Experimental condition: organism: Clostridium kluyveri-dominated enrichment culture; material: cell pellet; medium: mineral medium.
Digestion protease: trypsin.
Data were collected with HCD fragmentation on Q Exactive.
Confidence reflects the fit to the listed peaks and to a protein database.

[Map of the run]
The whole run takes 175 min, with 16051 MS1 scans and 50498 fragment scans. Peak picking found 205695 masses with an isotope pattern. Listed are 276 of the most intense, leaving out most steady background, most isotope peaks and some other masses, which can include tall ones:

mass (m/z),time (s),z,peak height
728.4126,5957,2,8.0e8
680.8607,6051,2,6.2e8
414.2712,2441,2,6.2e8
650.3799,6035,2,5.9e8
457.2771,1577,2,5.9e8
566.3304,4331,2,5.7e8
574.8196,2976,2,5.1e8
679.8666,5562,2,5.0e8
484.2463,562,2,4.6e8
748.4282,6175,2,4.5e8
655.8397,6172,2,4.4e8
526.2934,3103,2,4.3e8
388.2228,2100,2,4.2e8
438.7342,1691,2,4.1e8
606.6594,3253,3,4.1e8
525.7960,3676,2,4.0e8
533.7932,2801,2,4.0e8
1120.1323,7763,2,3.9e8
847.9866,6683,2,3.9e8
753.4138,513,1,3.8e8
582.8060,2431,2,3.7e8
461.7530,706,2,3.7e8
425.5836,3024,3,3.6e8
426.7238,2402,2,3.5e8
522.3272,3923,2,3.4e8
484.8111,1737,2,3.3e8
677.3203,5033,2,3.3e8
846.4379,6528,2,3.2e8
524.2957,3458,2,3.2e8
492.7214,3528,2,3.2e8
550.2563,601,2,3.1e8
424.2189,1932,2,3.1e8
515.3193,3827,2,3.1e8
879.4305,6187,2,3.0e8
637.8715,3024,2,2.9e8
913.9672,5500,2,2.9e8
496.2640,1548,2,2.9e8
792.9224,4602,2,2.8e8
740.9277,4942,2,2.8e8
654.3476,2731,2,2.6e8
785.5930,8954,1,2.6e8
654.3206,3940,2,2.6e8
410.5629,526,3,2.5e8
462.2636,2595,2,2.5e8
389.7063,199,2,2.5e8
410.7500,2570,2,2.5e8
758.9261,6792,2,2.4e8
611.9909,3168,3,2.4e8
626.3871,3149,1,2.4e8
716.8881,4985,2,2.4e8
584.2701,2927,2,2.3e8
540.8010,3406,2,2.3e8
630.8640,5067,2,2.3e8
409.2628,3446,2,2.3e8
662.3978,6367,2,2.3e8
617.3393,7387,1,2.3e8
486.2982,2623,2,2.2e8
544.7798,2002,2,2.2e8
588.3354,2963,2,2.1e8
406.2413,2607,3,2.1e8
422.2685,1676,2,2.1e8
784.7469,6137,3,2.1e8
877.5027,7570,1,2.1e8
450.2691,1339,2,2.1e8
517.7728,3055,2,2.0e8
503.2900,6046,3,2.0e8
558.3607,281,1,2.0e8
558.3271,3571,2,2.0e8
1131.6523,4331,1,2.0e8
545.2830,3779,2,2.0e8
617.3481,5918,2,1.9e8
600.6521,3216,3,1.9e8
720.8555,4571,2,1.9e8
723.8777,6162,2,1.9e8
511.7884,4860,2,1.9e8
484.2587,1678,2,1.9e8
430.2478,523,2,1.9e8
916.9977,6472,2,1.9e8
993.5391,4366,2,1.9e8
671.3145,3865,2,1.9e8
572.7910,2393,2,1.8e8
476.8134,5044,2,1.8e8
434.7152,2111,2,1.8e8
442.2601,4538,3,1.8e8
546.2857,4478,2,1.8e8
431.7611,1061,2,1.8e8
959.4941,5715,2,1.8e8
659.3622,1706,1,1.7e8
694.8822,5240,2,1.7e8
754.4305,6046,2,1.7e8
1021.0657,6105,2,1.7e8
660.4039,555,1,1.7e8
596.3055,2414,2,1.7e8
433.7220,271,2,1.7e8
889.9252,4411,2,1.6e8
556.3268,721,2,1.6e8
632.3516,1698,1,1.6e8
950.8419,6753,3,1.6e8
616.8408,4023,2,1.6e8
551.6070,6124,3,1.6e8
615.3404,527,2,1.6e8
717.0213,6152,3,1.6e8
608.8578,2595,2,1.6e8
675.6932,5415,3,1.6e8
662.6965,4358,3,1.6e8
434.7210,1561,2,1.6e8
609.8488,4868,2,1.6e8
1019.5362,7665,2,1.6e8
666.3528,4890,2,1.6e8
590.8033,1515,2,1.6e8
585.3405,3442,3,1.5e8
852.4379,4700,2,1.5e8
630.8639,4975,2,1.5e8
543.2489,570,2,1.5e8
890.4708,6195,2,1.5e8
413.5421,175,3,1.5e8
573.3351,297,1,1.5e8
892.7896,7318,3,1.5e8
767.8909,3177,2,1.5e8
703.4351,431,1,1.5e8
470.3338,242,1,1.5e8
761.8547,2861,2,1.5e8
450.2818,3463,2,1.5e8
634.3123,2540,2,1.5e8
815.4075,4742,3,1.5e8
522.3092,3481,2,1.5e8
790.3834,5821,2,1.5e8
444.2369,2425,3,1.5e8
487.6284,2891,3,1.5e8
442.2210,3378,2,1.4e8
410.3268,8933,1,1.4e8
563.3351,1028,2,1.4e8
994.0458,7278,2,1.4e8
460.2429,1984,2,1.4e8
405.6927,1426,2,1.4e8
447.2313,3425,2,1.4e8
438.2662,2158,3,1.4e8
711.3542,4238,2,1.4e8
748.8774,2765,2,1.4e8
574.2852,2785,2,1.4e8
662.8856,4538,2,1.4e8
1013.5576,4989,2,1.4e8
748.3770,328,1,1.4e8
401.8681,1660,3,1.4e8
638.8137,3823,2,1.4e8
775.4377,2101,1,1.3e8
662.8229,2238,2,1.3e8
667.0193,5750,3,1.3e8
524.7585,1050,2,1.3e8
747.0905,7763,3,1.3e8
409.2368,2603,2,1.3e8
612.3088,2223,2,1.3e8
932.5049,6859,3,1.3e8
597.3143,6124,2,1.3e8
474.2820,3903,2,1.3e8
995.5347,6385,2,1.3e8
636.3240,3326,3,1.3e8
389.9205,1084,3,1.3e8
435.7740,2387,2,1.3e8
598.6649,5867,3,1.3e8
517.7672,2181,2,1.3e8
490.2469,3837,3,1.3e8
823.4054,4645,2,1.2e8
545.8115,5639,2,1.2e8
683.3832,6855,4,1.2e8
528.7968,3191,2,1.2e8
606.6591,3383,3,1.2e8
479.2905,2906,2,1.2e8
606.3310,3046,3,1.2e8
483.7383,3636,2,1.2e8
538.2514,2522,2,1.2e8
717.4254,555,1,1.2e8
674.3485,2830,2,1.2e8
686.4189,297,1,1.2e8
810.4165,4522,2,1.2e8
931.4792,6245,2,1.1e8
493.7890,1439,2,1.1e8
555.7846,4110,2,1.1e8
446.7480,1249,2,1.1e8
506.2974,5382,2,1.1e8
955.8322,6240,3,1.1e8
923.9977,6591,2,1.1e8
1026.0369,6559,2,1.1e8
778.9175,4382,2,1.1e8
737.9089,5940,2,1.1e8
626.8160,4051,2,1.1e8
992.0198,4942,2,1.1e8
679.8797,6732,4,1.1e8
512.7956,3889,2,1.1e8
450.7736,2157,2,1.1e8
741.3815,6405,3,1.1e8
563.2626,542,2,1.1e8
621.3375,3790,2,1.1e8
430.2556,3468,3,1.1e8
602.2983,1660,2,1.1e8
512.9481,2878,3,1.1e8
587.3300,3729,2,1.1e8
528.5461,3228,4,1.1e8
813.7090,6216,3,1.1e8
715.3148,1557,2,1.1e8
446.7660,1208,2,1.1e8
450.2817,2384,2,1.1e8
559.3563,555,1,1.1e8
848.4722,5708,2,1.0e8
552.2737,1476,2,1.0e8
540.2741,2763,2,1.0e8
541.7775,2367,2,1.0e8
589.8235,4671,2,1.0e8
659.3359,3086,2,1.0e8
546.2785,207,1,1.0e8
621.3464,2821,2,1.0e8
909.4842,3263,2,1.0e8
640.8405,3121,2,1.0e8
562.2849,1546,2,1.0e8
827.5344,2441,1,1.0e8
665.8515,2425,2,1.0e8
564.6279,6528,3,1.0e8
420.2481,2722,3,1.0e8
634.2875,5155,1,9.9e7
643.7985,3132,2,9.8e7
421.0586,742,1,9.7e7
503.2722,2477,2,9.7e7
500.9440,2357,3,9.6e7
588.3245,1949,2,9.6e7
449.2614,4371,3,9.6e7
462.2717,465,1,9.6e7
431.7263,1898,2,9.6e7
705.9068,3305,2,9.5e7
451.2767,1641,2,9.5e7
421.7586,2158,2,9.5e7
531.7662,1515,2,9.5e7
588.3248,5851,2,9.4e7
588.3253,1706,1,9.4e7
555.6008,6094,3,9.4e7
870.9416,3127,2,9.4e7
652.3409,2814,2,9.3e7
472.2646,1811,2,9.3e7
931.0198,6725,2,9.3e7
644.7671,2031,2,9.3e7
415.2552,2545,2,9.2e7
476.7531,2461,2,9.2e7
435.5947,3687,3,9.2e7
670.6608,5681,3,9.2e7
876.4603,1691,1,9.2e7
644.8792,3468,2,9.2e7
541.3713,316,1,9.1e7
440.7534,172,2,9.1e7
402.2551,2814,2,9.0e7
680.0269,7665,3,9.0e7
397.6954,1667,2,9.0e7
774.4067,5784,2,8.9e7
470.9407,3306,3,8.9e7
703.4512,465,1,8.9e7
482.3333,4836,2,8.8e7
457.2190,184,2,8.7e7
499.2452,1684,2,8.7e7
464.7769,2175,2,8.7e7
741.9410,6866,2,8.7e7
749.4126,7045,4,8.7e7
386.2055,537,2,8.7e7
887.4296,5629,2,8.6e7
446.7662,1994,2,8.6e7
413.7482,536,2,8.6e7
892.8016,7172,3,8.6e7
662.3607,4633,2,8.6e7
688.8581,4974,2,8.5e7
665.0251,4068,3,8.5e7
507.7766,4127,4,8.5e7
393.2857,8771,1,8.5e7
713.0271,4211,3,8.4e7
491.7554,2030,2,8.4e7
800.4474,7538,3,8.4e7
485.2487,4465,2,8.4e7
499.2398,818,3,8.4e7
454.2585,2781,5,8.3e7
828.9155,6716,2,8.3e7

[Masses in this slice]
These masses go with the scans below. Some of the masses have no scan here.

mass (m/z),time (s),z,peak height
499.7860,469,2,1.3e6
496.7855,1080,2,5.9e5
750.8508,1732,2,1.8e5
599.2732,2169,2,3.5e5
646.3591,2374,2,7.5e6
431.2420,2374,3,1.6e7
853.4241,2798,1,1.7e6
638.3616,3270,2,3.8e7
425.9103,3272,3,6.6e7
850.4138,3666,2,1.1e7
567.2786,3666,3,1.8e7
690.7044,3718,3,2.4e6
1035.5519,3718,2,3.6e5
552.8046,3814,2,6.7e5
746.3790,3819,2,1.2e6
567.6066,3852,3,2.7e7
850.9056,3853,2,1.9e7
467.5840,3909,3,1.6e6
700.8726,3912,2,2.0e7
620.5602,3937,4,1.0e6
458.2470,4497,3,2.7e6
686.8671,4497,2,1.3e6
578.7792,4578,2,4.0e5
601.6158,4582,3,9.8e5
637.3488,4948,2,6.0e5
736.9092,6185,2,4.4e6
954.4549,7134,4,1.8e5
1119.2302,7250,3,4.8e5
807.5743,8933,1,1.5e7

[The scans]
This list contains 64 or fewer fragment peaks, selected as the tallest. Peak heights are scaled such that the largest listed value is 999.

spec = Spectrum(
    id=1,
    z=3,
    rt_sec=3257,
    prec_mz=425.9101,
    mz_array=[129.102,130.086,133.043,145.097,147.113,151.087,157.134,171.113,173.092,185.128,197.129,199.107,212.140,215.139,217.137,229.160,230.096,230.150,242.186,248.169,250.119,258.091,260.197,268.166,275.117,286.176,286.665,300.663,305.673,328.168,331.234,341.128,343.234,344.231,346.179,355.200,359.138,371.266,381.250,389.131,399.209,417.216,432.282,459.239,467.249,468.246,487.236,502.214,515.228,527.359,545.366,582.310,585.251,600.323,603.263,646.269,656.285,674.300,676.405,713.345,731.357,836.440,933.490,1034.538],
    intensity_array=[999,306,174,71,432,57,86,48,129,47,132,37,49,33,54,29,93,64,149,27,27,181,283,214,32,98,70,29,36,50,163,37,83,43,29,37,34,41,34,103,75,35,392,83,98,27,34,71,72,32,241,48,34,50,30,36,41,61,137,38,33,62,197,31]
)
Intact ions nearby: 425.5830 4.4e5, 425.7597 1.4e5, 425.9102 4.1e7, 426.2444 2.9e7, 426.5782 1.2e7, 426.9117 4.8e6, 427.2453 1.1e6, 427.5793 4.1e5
First choice: IKTPC(cam)MLTAIK (confidence 99%)
Fragment ions: y1-H2O = 129.102; y1-NH3 = 130.086; imm(C(cam)) = 133.043; int(TA-CO) = 145.097; y1 = 147.113; int(AI-CO) = 157.134; int(TP-CO) = 171.113; int(TA) = 173.092; int(AI) = 185.128; int(LT-H2O) = 197.129; int(TP) = 199.107; int(KT-H2O) = 212.140; int(LT) = 215.139; int(PC(cam)-CO) = 230.096; int(KT) = 230.150; b2 = 242.186; int(PC(cam)) = 258.091; y2 = 260.197; int(LTA-H2O) = 268.166; int(LTA) = 286.176; b5 2+ = 300.663; int(MLT-H2O) = 328.168; y3 = 331.234; int(TPC(cam)-H2O) = 341.128; b3 = 343.234; int(MLT) = 346.179; int(TPC(cam)) = 359.138; int(PC(cam)M) = 389.131; int(MLTA) = 417.216; y4 = 432.282; y8 2+ = 467.249; int(KTPC(cam)) = 487.236; int(PC(cam)ML) = 502.214; y5-H2O = 527.359; y5 = 545.366; b5-H2O = 582.310; b5 = 600.323; int(PC(cam)MLT) = 603.263; int(PC(cam)MLTA) = 674.300; y6 = 676.405; b6-H2O = 713.345; b6 = 731.357; y7 = 836.440; y8 = 933.490; y9 = 1034.538

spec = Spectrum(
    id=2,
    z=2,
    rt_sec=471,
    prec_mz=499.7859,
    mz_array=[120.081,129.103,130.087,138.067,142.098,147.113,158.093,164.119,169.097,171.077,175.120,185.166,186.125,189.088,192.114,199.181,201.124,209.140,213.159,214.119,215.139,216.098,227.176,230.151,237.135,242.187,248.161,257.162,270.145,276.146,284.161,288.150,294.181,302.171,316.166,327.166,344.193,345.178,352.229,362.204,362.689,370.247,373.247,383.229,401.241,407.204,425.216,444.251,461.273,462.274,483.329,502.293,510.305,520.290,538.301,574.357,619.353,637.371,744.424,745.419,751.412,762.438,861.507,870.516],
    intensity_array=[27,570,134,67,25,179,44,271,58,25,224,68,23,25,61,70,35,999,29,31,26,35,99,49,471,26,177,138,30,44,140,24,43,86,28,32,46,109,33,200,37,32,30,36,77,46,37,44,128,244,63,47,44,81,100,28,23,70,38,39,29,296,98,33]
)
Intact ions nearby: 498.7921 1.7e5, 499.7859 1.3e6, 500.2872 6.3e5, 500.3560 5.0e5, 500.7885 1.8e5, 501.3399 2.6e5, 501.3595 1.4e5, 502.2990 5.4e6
First choice: HVSTIVNTK (confidence 99%)
Fragment ions: y1-H2O = 129.103; y1-NH3 = 130.087; y1 = 147.113; int(ST-H2O) = 171.077; int(IV-CO) = 185.166; int(VN-CO) = 186.125; int(ST) = 189.088; a2 = 209.140; int(IV) = 213.159; int(VN) = 214.119; int(TI) = 215.139; int(NT) = 216.098; y2-H2O = 230.151; b2 = 237.135; y2 = 248.161; int(STI-H2O) = 284.161; int(STI) = 302.171; y3-H2O = 344.193; y3-NH3 = 345.178; y3 = 362.204; int(VSTI) = 401.241; b4-H2O = 407.204; b4 = 425.216; y4-NH3 = 444.251; y4 = 461.273; a5 = 510.305; b5-H2O = 520.290; b5 = 538.301; y5 = 574.357; b6-H2O = 619.353; b6 = 637.371; y7-H2O = 744.424; y7-NH3 = 745.419; b7 = 751.412; y7 = 762.438; y8 = 861.507

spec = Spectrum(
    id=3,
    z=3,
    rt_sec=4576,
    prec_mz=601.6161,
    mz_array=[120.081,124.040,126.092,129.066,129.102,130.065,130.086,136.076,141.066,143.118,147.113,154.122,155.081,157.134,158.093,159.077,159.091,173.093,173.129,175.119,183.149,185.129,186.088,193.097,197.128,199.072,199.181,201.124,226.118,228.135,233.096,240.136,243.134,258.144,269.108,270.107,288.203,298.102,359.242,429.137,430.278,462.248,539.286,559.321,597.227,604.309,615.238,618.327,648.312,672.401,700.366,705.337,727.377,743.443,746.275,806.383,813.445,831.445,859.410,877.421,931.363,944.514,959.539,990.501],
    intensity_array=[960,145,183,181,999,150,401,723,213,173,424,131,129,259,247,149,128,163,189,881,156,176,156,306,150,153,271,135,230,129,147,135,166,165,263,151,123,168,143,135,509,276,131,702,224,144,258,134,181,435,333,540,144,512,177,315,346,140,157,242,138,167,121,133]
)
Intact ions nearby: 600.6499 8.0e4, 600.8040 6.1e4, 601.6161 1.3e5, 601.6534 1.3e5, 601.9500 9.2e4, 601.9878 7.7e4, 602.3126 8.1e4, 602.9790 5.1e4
First choice: MHC(cam)SVMGQEALEAAIR (confidence 99%)
Fragment ions: y1-NH3 = 158.093; y1 = 175.119; b2 = 269.108; y2 = 288.203; y3 = 359.242; b3 = 429.137; y4 = 430.278; y5 = 559.321; b5-H2O = 597.227; b5 = 615.238; y6 = 672.401; y7 = 743.443; b6 = 746.275; b8 = 931.363

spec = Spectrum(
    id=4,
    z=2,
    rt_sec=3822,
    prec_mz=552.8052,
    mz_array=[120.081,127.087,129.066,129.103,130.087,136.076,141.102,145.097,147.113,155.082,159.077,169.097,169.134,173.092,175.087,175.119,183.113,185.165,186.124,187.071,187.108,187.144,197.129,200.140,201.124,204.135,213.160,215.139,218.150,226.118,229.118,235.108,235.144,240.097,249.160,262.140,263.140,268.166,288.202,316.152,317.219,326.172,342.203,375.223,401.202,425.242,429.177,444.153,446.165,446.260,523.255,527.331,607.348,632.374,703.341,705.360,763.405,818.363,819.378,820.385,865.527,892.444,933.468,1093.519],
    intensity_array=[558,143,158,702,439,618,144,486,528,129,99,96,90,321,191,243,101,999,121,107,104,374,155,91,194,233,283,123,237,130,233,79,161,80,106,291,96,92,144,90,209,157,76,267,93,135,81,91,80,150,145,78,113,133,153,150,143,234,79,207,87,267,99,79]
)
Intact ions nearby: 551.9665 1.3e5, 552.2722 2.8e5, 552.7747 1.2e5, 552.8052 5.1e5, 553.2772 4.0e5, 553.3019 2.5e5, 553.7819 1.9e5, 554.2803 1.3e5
First choice: LVEMSVELGK (confidence 90%)
Fragment ions: y1-H2O = 129.103; y1-NH3 = 130.087; y1 = 147.113; a2 = 185.165; y2-H2O = 186.124; y2-NH3 = 187.108; y2 = 204.135; b2 = 213.160; int(SVE) = 316.152; y3 = 317.219; b3 = 342.203; y4 = 446.260; y7 = 763.405; y8 = 892.444

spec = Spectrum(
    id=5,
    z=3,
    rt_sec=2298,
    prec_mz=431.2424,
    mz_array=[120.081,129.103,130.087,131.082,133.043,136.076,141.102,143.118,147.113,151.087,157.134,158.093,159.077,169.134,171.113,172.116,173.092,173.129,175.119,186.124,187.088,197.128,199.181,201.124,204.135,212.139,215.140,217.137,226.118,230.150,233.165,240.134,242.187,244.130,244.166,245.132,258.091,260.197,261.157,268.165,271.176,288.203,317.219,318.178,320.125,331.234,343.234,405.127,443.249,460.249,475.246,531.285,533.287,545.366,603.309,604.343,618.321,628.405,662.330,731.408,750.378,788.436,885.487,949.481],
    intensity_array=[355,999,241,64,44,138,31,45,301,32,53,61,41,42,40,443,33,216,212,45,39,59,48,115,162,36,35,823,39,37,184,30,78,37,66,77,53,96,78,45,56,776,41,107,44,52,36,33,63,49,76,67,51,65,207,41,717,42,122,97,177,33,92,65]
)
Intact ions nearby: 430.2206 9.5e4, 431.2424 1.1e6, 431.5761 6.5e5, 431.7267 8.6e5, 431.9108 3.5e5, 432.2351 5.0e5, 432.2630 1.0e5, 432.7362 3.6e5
Relative to scan 1, the neutral mass is about 16.00 Da heavier. The peaks in common include scan 1's b2, b3, y1, y2, y3 and y5. Moved by the same mass, divided by the ion's charge: that scan's y8 to 949.481, y8 2+ to 475.246.
First choice: IKTPC(cam)M(ox)LTAIK (confidence 90%)
Fragment ions: y1-H2O = 129.103; y1-NH3 = 130.087; imm(C(cam)) = 133.043; y1 = 147.113; b2 = 242.187; y2 = 260.197; y3 = 331.234; b3 = 343.234; y8-CH4SO 2+ = 443.249; y8 2+ = 475.246; y5 = 545.366; y6-CH4SO = 628.405; y7-CH4SO = 788.436; y8-CH4SO = 885.487; y8 = 949.481

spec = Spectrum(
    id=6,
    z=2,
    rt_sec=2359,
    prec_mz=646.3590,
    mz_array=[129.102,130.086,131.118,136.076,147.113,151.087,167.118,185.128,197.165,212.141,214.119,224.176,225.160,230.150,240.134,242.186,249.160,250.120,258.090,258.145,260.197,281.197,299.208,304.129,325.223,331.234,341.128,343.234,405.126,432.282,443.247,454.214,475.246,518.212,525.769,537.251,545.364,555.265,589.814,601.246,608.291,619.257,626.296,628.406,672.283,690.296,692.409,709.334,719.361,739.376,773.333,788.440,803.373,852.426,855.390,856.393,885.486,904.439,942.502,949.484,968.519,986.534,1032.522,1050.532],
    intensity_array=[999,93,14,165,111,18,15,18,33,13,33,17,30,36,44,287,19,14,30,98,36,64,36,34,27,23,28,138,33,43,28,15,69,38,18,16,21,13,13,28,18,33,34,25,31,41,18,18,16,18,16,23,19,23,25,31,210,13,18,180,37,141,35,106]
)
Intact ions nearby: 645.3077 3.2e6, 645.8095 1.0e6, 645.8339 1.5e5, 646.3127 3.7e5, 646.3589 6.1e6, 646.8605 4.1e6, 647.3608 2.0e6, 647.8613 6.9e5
The same neutral mass as scan 5, in a different charge state. Shared peaks include that scan's b2, b3, y1, y2, y3, y5, y8 and y8 2+.
First choice: IKTPC(cam)M(ox)LTAIK (confidence 99%)
Fragment ions: y1-H2O = 129.102; y1-NH3 = 130.086; y1 = 147.113; b2-H2O = 224.176; b2-NH3 = 225.160; b2 = 242.186; y2 = 260.197; b3-H2O = 325.223; y3 = 331.234; b3 = 343.234; int(PC(cam)M(ox)) = 405.126; y4 = 432.282; y8-CH4SO 2+ = 443.247; y8 2+ = 475.246; int(PC(cam)M(ox)L) = 518.212; y9 2+ = 525.769; y5 = 545.364; y10 2+ = 589.814; int(PC(cam)M(ox)LT) = 619.257; y6-CH4SO = 628.406; int(PC(cam)M(ox)LTA) = 690.296; y7 = 852.426; y8-CH4SO = 885.486; y8 = 949.484; b9-CH4SO = 968.519; y9-CH4SO = 986.534; b9 = 1032.522; y9 = 1050.532

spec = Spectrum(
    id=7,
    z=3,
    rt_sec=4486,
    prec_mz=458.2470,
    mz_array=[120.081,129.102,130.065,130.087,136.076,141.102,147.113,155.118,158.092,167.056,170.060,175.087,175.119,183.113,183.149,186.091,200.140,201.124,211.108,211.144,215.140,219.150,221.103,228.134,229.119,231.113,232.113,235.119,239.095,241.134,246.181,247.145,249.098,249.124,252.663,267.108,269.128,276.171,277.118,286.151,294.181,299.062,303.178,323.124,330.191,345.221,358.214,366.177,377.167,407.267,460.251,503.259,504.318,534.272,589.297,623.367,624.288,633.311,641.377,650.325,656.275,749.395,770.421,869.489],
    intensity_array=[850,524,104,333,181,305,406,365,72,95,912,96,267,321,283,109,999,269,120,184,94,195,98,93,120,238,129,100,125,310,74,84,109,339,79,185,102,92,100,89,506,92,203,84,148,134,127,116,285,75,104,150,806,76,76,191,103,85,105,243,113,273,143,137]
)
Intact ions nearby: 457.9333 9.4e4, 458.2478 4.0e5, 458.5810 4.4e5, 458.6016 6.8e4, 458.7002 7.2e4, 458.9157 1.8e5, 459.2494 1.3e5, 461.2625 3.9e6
First choice: NIEFVEHPIFK (confidence 99%)
Fragment ions: imm(F) = 120.081; y1-H2O = 129.102; y1-NH3 = 130.087; y1 = 147.113; a2 = 200.140; b2-NH3 = 211.108; b2 = 228.134; y4 2+ = 252.663; y2-H2O = 276.171; y2 = 294.181; int(PIF) = 358.214; int(VEH) = 366.177; y3 = 407.267; y4 = 504.318; y5 = 641.377; y6 = 770.421; y7 = 869.489

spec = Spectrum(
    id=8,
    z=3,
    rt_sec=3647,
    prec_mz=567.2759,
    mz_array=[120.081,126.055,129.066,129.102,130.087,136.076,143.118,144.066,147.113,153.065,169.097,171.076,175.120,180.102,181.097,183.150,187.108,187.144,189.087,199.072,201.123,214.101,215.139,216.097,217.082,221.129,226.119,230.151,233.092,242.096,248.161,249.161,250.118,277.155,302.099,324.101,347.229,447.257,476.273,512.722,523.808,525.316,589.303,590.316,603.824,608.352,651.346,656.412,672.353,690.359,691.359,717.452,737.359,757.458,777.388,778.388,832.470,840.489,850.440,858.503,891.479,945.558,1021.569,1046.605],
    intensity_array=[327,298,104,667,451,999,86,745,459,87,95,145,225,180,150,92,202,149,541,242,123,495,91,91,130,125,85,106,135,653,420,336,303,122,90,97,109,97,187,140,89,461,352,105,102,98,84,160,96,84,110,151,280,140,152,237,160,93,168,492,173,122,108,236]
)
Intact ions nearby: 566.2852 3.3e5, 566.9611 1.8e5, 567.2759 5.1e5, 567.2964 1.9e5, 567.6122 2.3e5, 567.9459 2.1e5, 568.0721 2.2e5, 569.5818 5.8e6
First choice: DTNYC(cam)TLDKIEVTK (confidence 99%)
Fragment ions: y1-H2O = 129.102; y1-NH3 = 130.087; imm(Y) = 136.076; y1 = 147.113; a2 = 189.087; b2-H2O = 199.072; b2 = 217.082; y2-H2O = 230.151; y2 = 248.161; y3 = 347.229; y4 = 476.273; y9 2+ = 523.808; y10 2+ = 603.824; y6 = 717.452; y8 = 945.558; y9 = 1046.605

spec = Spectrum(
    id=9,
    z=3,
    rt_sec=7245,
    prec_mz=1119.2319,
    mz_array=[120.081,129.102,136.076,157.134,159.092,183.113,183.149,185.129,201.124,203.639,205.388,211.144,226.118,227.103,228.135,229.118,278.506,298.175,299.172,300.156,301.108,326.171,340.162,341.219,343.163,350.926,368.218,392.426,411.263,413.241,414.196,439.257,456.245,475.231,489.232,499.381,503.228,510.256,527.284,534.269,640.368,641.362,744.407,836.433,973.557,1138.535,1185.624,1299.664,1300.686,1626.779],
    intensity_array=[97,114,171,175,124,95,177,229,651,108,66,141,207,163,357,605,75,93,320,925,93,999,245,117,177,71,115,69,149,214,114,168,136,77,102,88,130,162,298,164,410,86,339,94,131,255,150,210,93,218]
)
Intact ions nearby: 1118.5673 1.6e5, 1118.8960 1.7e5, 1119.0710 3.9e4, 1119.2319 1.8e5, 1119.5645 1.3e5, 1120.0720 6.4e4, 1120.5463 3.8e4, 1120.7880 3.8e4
First choice: DIALNLPIDIPQNYFPDDNPDKTPLSNWK via the M+2 peak (confidence 90%)
Fragment ions: imm(F) = 120.081; y1-H2O = 129.102; imm(Y) = 136.076; int(IA-CO) = 157.134; imm(W) = 159.092; int(LP-CO) = 183.149; int(IA) = 185.129; a2 = 201.124; int(LP) = 211.144; int(PQ) = 226.118; int(LN) = 228.135; b2 = 229.118; int(PLS) = 298.175; int(ALN) = 299.172; b3 = 300.156; int(PID) = 326.171; int(PQN) = 340.162; int(LNL) = 341.219; b4 = 413.241; int(LPID) = 439.257; int(PQNY) = 503.228; b5-NH3 = 510.256; b5 = 527.284; y4 = 534.269; b6 = 640.368; y6 = 744.407; y8 = 973.557; y19 2+ = 1138.535; y10 = 1185.624; y11 = 1299.664; y14 = 1626.779

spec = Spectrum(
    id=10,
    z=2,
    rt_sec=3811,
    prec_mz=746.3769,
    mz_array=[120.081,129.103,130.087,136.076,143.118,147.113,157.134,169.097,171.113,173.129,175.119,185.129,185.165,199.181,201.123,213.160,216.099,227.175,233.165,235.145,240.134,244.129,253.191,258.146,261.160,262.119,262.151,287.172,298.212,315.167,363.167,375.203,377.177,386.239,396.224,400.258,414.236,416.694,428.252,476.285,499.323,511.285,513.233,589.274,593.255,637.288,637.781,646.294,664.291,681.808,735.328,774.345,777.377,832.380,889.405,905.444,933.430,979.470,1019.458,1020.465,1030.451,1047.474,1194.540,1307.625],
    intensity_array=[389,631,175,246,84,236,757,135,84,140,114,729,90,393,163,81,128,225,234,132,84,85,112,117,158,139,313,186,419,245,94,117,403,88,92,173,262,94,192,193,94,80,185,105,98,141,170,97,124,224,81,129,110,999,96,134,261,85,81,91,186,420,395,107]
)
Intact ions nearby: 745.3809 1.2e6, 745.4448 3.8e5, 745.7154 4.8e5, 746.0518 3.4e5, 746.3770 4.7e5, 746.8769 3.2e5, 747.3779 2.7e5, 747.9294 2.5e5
First choice: none found

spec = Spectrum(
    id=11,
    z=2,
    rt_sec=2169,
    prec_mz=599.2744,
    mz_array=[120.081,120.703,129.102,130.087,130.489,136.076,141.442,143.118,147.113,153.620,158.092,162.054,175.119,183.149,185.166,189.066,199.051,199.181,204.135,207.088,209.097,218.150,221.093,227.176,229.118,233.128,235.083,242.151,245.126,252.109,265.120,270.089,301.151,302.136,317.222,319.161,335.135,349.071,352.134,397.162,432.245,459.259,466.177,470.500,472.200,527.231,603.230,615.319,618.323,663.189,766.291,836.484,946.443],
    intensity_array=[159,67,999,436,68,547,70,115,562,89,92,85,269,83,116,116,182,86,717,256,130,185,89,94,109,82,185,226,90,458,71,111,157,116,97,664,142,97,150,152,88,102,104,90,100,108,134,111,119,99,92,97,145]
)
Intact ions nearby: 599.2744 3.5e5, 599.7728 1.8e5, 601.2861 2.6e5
First choice: HNYGMYLN(deam)GK (confidence 99%)
Fragment ions: y1-H2O = 129.102; y1-NH3 = 130.087; imm(Y) = 136.076; y1 = 147.113; y2 = 204.135; int(YG) = 221.093; int(LN(deam)) = 229.118; b2-NH3 = 235.083; b2 = 252.109; y3-H2O = 301.151; y3-NH3 = 302.136; y3 = 319.161; int(NYG) = 335.135; int(YGM) = 352.134; b3-H2O = 397.162; y4 = 432.245; int(NYGM) = 466.177; b4 = 472.200; b5 = 603.230; b6 = 766.291; y8 = 946.443

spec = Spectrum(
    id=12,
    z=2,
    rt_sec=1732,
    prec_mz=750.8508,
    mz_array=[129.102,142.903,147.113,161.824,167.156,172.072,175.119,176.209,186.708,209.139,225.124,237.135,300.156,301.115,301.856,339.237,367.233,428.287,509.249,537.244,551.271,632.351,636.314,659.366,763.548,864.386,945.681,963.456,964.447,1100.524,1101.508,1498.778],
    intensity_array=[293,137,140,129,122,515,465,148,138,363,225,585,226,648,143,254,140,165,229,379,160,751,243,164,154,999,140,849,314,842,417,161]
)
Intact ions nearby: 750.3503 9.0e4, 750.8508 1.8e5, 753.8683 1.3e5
First choice: GNEVHVITC(cam)EEGR via the M+1 peak (confidence 99%)
Fragment ions: b2 = 172.072; y1 = 175.119; int(VH-CO) = 209.139; int(VH) = 237.135; b3 = 301.115; a5 = 509.249; b5 = 537.244; b6 = 636.314; y7 = 864.386; y8 = 963.456; y9 = 1100.524

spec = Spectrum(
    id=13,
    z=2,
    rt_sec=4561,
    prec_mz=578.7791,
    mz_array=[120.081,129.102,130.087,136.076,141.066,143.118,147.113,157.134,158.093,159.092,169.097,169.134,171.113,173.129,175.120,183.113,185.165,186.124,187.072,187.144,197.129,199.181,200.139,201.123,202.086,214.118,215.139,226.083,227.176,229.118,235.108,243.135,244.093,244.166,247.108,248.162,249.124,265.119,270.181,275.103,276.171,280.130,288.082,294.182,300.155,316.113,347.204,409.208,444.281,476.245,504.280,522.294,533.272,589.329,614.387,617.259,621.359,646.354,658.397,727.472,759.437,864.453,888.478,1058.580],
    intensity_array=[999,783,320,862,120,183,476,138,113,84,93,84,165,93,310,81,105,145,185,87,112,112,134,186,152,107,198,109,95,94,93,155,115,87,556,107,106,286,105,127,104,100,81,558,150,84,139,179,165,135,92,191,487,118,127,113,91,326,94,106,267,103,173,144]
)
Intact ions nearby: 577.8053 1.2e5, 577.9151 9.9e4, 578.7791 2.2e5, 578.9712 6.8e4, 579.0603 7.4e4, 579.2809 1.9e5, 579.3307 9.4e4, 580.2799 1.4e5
First choice: EYENVLDFK (confidence 99%)
Fragment ions: imm(F) = 120.081; y1-H2O = 129.102; y1-NH3 = 130.087; imm(Y) = 136.076; y1 = 147.113; a2 = 265.119; b2-H2O = 275.103; y2-H2O = 276.171; y2 = 294.182; y3 = 409.208; y4-H2O = 504.280; y4 = 522.294; b5-H2O = 617.259; y5 = 621.359; y7 = 864.453

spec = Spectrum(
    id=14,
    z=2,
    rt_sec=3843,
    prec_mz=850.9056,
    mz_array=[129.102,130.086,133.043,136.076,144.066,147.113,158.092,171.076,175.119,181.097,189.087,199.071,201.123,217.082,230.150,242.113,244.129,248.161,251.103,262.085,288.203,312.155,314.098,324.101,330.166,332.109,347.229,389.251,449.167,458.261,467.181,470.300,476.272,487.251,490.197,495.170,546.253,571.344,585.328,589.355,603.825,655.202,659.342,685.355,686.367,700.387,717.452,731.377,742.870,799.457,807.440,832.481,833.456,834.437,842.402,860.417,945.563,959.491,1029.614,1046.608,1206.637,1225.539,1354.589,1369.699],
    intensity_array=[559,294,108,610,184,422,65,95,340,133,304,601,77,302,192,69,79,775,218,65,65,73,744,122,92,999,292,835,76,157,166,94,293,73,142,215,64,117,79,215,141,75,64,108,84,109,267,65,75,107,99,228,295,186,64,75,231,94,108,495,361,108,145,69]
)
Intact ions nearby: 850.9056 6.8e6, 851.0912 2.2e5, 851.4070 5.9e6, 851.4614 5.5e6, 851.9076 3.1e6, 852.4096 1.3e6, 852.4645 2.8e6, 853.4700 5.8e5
Compared with scan 8, this peptide measures about 0.99 Da heavier. The peaks in common include scan 8's y1, y2, y3, y4, y6, y8, y9 and y10 2+.
First choice: DTN(deam)YC(cam)TLDKIEVTK (confidence 99%)
Fragment ions: y1-H2O = 129.102; y1-NH3 = 130.086; imm(C(cam)) = 133.043; imm(Y) = 136.076; y1 = 147.113; a2 = 189.087; b2-H2O = 199.071; int(VT) = 201.123; b2 = 217.082; y2-H2O = 230.150; int(DK) = 244.129; y2 = 248.161; int(C(cam)T) = 262.085; int(TLD-H2O) = 312.155; b3-H2O = 314.098; int(YC(cam)) = 324.101; int(TLD) = 330.166; b3 = 332.109; y3 = 347.229; y4-H2O = 458.261; int(LDKI) = 470.300; y4 = 476.272; int(C(cam)TLD) = 490.197; b4 = 495.170; y5-H2O = 571.344; y5 = 589.355; y10 2+ = 603.825; b5 = 655.202; y11 2+ = 685.355; y6 = 717.452; y12 2+ = 742.870; y7 = 832.481; y8 = 945.563; y9 = 1046.608; y10 = 1206.637; b10 = 1225.539; b11 = 1354.589; y11 = 1369.699

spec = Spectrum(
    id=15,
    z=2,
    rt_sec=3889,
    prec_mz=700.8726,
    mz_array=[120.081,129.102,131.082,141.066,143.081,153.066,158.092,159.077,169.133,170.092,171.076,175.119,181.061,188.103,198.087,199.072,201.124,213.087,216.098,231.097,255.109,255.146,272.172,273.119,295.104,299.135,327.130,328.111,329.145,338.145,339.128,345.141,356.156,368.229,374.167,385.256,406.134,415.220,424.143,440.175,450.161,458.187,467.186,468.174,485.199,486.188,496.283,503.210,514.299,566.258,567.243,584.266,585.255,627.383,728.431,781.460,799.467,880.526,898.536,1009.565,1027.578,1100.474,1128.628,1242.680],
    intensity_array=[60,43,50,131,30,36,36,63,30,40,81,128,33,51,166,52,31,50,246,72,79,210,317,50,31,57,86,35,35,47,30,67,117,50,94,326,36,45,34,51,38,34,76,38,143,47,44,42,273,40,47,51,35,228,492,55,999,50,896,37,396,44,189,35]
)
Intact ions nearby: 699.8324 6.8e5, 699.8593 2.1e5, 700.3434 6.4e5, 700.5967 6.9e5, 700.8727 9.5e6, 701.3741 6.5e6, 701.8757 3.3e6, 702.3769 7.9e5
First choice: GTNTEVATIELPR (confidence 99%)
Fragment ions: a2 = 131.082; b2-H2O = 141.066; y1-NH3 = 158.092; b2 = 159.077; y1 = 175.119; int(TN-CO) = 188.103; int(TN-H2O) = 198.087; int(TE-H2O) = 213.087; int(TN) = 216.098; int(TE) = 231.097; b3-H2O = 255.109; y2-NH3 = 255.146; y2 = 272.172; b3 = 273.119; int(NTE-H2O) = 327.130; int(NTE) = 345.141; b4-H2O = 356.156; y3-NH3 = 368.229; b4 = 374.167; y3 = 385.256; int(ATIE) = 415.220; b5-H2O = 485.199; b5-NH3 = 486.188; y4-H2O = 496.283; b5 = 503.210; y4 = 514.299; b6-H2O = 584.266; b6-NH3 = 585.255; y5 = 627.383; y6 = 728.431; y7-H2O = 781.460; y7 = 799.467; y8-H2O = 880.526; y8 = 898.536; y9-H2O = 1009.565; y9 = 1027.578; y10 = 1128.628; y11 = 1242.680

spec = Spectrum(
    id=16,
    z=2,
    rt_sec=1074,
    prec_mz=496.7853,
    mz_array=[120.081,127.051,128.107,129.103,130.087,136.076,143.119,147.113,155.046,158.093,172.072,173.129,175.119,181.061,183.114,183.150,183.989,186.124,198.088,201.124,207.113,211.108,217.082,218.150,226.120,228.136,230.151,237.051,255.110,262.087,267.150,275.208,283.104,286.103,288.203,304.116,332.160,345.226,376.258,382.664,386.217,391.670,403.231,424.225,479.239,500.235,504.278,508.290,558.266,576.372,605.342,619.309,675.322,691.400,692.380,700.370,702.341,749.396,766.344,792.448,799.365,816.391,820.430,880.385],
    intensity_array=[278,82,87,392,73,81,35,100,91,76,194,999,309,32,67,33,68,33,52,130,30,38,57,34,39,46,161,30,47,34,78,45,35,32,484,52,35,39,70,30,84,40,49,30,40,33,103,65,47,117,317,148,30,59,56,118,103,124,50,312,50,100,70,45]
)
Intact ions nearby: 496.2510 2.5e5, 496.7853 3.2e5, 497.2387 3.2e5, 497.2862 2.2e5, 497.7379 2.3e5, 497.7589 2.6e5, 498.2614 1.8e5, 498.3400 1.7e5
First choice: SITDSITKK (confidence 99%)
Fragment ions: y1-H2O = 129.103; y1-NH3 = 130.087; y1 = 147.113; a2 = 173.129; b2-H2O = 183.114; b2 = 201.124; y2 = 275.208; int(TDS-H2O) = 286.103; int(TDS) = 304.116; y3 = 376.258; y5 = 576.372; y6 = 691.400; y7 = 792.448

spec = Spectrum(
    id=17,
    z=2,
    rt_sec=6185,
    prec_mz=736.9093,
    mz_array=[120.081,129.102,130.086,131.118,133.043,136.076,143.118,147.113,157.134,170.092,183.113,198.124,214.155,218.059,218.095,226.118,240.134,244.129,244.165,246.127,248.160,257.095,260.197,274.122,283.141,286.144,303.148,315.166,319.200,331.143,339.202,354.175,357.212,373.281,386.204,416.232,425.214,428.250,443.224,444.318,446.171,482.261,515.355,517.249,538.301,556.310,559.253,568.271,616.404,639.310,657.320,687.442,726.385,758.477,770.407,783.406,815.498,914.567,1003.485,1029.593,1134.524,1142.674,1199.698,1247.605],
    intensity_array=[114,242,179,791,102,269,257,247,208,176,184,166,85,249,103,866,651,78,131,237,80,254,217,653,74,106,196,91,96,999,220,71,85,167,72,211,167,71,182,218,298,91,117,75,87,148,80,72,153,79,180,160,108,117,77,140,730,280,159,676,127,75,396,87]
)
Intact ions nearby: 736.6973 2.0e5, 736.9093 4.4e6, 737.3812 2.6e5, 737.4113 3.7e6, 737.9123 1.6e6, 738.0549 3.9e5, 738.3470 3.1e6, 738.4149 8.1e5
First choice: LC(cam)GIDVGAATAAILK (confidence 99%)
Fragment ions: y1-H2O = 129.102; y1-NH3 = 130.086; imm(C(cam)) = 133.043; y1 = 147.113; int(C(cam)G) = 218.059; int(AAT-H2O) = 226.118; int(AAT) = 244.129; a2 = 246.127; y2 = 260.197; b2 = 274.122; a3 = 303.148; int(AATA) = 315.166; b3 = 331.143; int(TAAI) = 357.212; y3 = 373.281; y4 = 444.318; int(C(cam)GID) = 446.171; y5 = 515.355; b5 = 559.253; y6 = 616.404; y7 = 687.442; y8 = 758.477; y9 = 815.498; y10 = 914.567; y11 = 1029.593; y12 = 1142.674; y13 = 1199.698

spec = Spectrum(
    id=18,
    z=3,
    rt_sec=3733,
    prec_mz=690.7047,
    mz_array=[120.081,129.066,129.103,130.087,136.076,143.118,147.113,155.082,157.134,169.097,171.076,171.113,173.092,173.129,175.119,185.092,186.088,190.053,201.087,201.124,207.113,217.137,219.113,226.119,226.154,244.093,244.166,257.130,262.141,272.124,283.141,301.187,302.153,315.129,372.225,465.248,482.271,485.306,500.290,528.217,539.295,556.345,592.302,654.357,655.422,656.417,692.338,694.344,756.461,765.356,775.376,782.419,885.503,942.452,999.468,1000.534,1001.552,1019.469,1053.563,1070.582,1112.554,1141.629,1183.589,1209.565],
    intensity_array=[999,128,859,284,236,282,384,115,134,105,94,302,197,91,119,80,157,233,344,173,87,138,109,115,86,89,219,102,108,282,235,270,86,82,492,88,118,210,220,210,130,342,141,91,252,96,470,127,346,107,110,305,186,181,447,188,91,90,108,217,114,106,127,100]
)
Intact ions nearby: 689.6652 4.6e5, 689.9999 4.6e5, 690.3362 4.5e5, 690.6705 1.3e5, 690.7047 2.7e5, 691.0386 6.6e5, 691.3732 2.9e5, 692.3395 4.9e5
First choice: GSVKQPGQFAANETVAIAGPK (confidence 99%)
Fragment ions: imm(F) = 120.081; int(AG) = 129.066; y1-H2O = 129.103; y1-NH3 = 130.087; int(VA-CO) = 143.118; y1 = 147.113; int(PG) = 155.082; int(VA) = 171.113; int(TV-CO) = 173.129; int(GQ) = 186.088; int(TV) = 201.124; int(FA) = 219.113; b3-H2O = 226.119; y2-H2O = 226.154; int(NE) = 244.093; y2 = 244.166; int(QPG) = 283.141; y3 = 301.187; int(ANE) = 315.129; b4 = 372.225; b9 2+ = 465.248; b5-H2O = 482.271; y5 = 485.306; b5 = 500.290; y6 = 556.345; b7 = 654.357; y7 = 655.422; y8 = 756.461; b8 = 782.419; y9 = 885.503; b10 = 1000.534; b11-H2O = 1053.563; y11 = 1070.582; y12 = 1141.629

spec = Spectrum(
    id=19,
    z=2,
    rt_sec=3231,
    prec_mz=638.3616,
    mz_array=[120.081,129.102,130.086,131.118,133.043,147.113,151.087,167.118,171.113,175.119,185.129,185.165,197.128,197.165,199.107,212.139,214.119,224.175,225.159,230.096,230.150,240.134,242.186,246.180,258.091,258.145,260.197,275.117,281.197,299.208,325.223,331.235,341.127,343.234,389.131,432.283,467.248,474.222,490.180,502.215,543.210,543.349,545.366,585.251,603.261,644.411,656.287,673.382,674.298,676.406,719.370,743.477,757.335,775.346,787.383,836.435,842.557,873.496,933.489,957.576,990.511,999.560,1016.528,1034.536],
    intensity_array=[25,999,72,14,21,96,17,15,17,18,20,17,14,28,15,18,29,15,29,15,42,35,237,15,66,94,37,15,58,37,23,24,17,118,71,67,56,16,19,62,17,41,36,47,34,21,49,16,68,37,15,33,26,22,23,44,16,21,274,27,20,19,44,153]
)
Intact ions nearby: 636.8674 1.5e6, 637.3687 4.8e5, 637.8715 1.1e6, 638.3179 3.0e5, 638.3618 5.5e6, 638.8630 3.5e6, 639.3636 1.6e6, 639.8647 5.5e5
Same neutral mass as scan 1, in a different charge state and at about the same time. The peaks in common include scan 1's y3, y4, y5, y6, y7, y8, y8 2+ and y9.
First choice: IKTPC(cam)MLTAIK (confidence 99%)
Fragment ions: y1-H2O = 129.102; y1-NH3 = 130.086; imm(C(cam)) = 133.043; y1 = 147.113; b2-H2O = 224.175; b2-NH3 = 225.159; b2 = 242.186; y2 = 260.197; b3-H2O = 325.223; y3 = 331.235; b3 = 343.234; int(PC(cam)M) = 389.131; y4 = 432.283; y8 2+ = 467.248; int(TPC(cam)M) = 490.180; int(PC(cam)ML) = 502.215; y5 = 545.366; int(PC(cam)MLT) = 603.261; int(PC(cam)MLTA) = 674.298; y6 = 676.406; y7 = 836.435; y8 = 933.489; b9 = 1016.528; y9 = 1034.536

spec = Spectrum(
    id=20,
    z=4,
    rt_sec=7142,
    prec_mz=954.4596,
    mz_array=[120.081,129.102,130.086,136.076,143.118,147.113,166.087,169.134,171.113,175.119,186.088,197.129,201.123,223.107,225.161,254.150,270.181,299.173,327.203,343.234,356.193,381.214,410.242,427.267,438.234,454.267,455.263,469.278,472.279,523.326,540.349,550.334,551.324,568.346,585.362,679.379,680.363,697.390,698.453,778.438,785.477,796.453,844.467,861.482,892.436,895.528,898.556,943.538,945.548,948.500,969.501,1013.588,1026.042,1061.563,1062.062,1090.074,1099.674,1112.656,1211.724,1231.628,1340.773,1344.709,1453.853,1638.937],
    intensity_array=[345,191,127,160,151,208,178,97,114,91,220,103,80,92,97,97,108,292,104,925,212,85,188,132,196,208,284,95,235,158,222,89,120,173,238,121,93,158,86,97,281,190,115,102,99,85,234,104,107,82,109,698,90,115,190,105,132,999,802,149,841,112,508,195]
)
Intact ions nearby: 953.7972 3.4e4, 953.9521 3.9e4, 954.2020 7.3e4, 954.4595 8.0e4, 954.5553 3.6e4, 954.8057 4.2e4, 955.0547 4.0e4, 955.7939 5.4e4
First choice: unknown
Part of the spectrum fits: VGIGQLEVVDLSILEPVK (2+, m/z 954.56): y1 = 147.113; b3 = 270.181; b4 = 327.203; y3 = 343.234; b5 = 455.263; y4 = 472.279; b6 = 568.346; y5 = 585.362; b7 = 697.390; y7 = 785.477; b8 = 796.453; b9 = 895.528; y8 = 898.556; y9 = 1013.588; y10 = 1112.656; y11 = 1211.724; y12 = 1340.773; y13 = 1453.853; y15 = 1638.937

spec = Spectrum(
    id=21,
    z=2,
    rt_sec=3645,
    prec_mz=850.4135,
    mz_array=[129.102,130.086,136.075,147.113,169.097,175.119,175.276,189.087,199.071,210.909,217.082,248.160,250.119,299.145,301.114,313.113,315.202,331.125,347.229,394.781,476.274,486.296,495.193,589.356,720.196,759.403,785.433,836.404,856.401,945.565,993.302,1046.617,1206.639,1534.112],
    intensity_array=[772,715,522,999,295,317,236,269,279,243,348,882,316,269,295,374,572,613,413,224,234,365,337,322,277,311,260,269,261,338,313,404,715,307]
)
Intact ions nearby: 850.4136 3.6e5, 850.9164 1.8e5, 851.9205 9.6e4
The same neutral mass as scan 8, at another charge and at about the same time. Shared peaks include scan 8's b2, y1, y2, y3, y4, y8 and y9.
First choice: DTNYC(cam)TLDKIEVTK (confidence 99%)
Fragment ions: y1-H2O = 129.102; y1-NH3 = 130.086; imm(Y) = 136.075; y1 = 147.113; a2 = 189.087; b2-H2O = 199.071; b2 = 217.082; y2 = 248.160; b3-H2O = 313.113; b3 = 331.125; y3 = 347.229; y4 = 476.274; y5 = 589.356; y8 = 945.565; y9 = 1046.617; y10 = 1206.639

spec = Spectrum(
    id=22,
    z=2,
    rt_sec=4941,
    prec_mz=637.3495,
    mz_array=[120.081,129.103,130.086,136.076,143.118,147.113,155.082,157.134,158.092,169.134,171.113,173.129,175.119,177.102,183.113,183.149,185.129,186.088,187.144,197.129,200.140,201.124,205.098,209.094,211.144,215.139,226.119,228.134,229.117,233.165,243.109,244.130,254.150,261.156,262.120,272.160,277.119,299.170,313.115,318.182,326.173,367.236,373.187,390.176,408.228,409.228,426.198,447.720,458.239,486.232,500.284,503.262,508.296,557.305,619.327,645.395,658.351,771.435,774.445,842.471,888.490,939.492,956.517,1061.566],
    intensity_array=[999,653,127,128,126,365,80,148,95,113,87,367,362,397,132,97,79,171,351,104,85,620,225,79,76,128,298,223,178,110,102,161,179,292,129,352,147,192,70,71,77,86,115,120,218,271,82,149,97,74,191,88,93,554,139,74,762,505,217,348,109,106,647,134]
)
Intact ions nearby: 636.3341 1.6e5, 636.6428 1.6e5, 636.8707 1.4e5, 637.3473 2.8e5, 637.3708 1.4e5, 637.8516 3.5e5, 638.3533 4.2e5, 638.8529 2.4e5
First choice: GFINALTGPVER (confidence 99%)
Fragment ions: imm(F) = 120.081; y1-NH3 = 158.092; y1 = 175.119; a2 = 177.102; b2 = 205.098; int(GPV) = 254.150; int(LTG) = 272.160; int(INA) = 299.170; b3 = 318.182; int(PVE) = 326.173; b5-NH3 = 486.232; y4 = 500.284; b5 = 503.262; y5 = 557.305; y6 = 658.351; y7 = 771.435; y8 = 842.471; y9-NH3 = 939.492; y9 = 956.517

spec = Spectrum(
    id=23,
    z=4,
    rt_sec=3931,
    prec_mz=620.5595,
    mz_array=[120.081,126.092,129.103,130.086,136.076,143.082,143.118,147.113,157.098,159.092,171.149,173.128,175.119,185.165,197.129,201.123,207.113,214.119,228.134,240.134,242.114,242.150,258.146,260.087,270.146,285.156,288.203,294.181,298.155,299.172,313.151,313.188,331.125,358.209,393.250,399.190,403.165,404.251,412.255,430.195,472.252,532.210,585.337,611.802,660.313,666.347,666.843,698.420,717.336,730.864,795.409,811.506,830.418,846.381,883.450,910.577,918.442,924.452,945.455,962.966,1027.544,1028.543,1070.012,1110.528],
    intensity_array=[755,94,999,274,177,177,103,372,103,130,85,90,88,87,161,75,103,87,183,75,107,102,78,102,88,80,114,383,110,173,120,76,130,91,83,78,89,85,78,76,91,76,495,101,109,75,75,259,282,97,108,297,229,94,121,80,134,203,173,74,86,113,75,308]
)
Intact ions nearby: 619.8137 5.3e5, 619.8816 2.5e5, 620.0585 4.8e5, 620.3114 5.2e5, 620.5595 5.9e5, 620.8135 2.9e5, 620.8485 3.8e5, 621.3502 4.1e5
First choice: AAVPSGASTGAFEAVELRDEDKEK via the M+2 peak (confidence 90%)
Fragment ions: imm(F) = 120.081; y1-H2O = 129.103; y1-NH3 = 130.086; b2 = 143.082; y1 = 147.113; int(PSG) = 242.114; b3 = 242.150; y2-H2O = 258.146; int(PSGA) = 313.151; y3 = 404.251; y11 2+ = 666.347; y11 2+ M+1 = 666.843; y12 2+ = 730.864; y20 2+ = 1070.012

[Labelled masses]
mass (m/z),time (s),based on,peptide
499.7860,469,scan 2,HVSTIVNTK
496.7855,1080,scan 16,SITDSITKK
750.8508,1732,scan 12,GNEVHVITC(cam)EEGR via the M+1 peak
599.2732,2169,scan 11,HNYGMYLN(deam)GK
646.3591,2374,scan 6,IKTPC(cam)M(ox)LTAIK
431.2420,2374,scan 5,IKTPC(cam)M(ox)LTAIK
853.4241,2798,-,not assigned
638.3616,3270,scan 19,IKTPC(cam)MLTAIK
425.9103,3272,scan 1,IKTPC(cam)MLTAIK
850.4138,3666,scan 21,DTNYC(cam)TLDKIEVTK
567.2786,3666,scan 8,DTNYC(cam)TLDKIEVTK
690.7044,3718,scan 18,GSVKQPGQFAANETVAIAGPK
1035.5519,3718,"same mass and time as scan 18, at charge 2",GSVKQPGQFAANETVAIAGPK
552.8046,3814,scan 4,LVEMSVELGK
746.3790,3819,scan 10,not assigned
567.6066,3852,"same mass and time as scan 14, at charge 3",DTN(deam)YC(cam)TLDKIEVTK
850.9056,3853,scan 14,DTN(deam)YC(cam)TLDKIEVTK
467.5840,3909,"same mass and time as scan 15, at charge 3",GTNTEVATIELPR
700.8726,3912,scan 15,GTNTEVATIELPR
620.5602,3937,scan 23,AAVPSGASTGAFEAVELRDEDKEK via the M+2 peak
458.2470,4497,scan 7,NIEFVEHPIFK
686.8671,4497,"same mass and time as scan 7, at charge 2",NIEFVEHPIFK
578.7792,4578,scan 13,EYENVLDFK
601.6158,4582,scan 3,MHC(cam)SVMGQEALEAAIR
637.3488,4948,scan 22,GFINALTGPVER
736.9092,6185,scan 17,LC(cam)GIDVGAATAAILK
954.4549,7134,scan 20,not assigned
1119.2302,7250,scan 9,DIALNLPIDIPQNYFPDDNPDKTPLSNWK via the M+2 peak
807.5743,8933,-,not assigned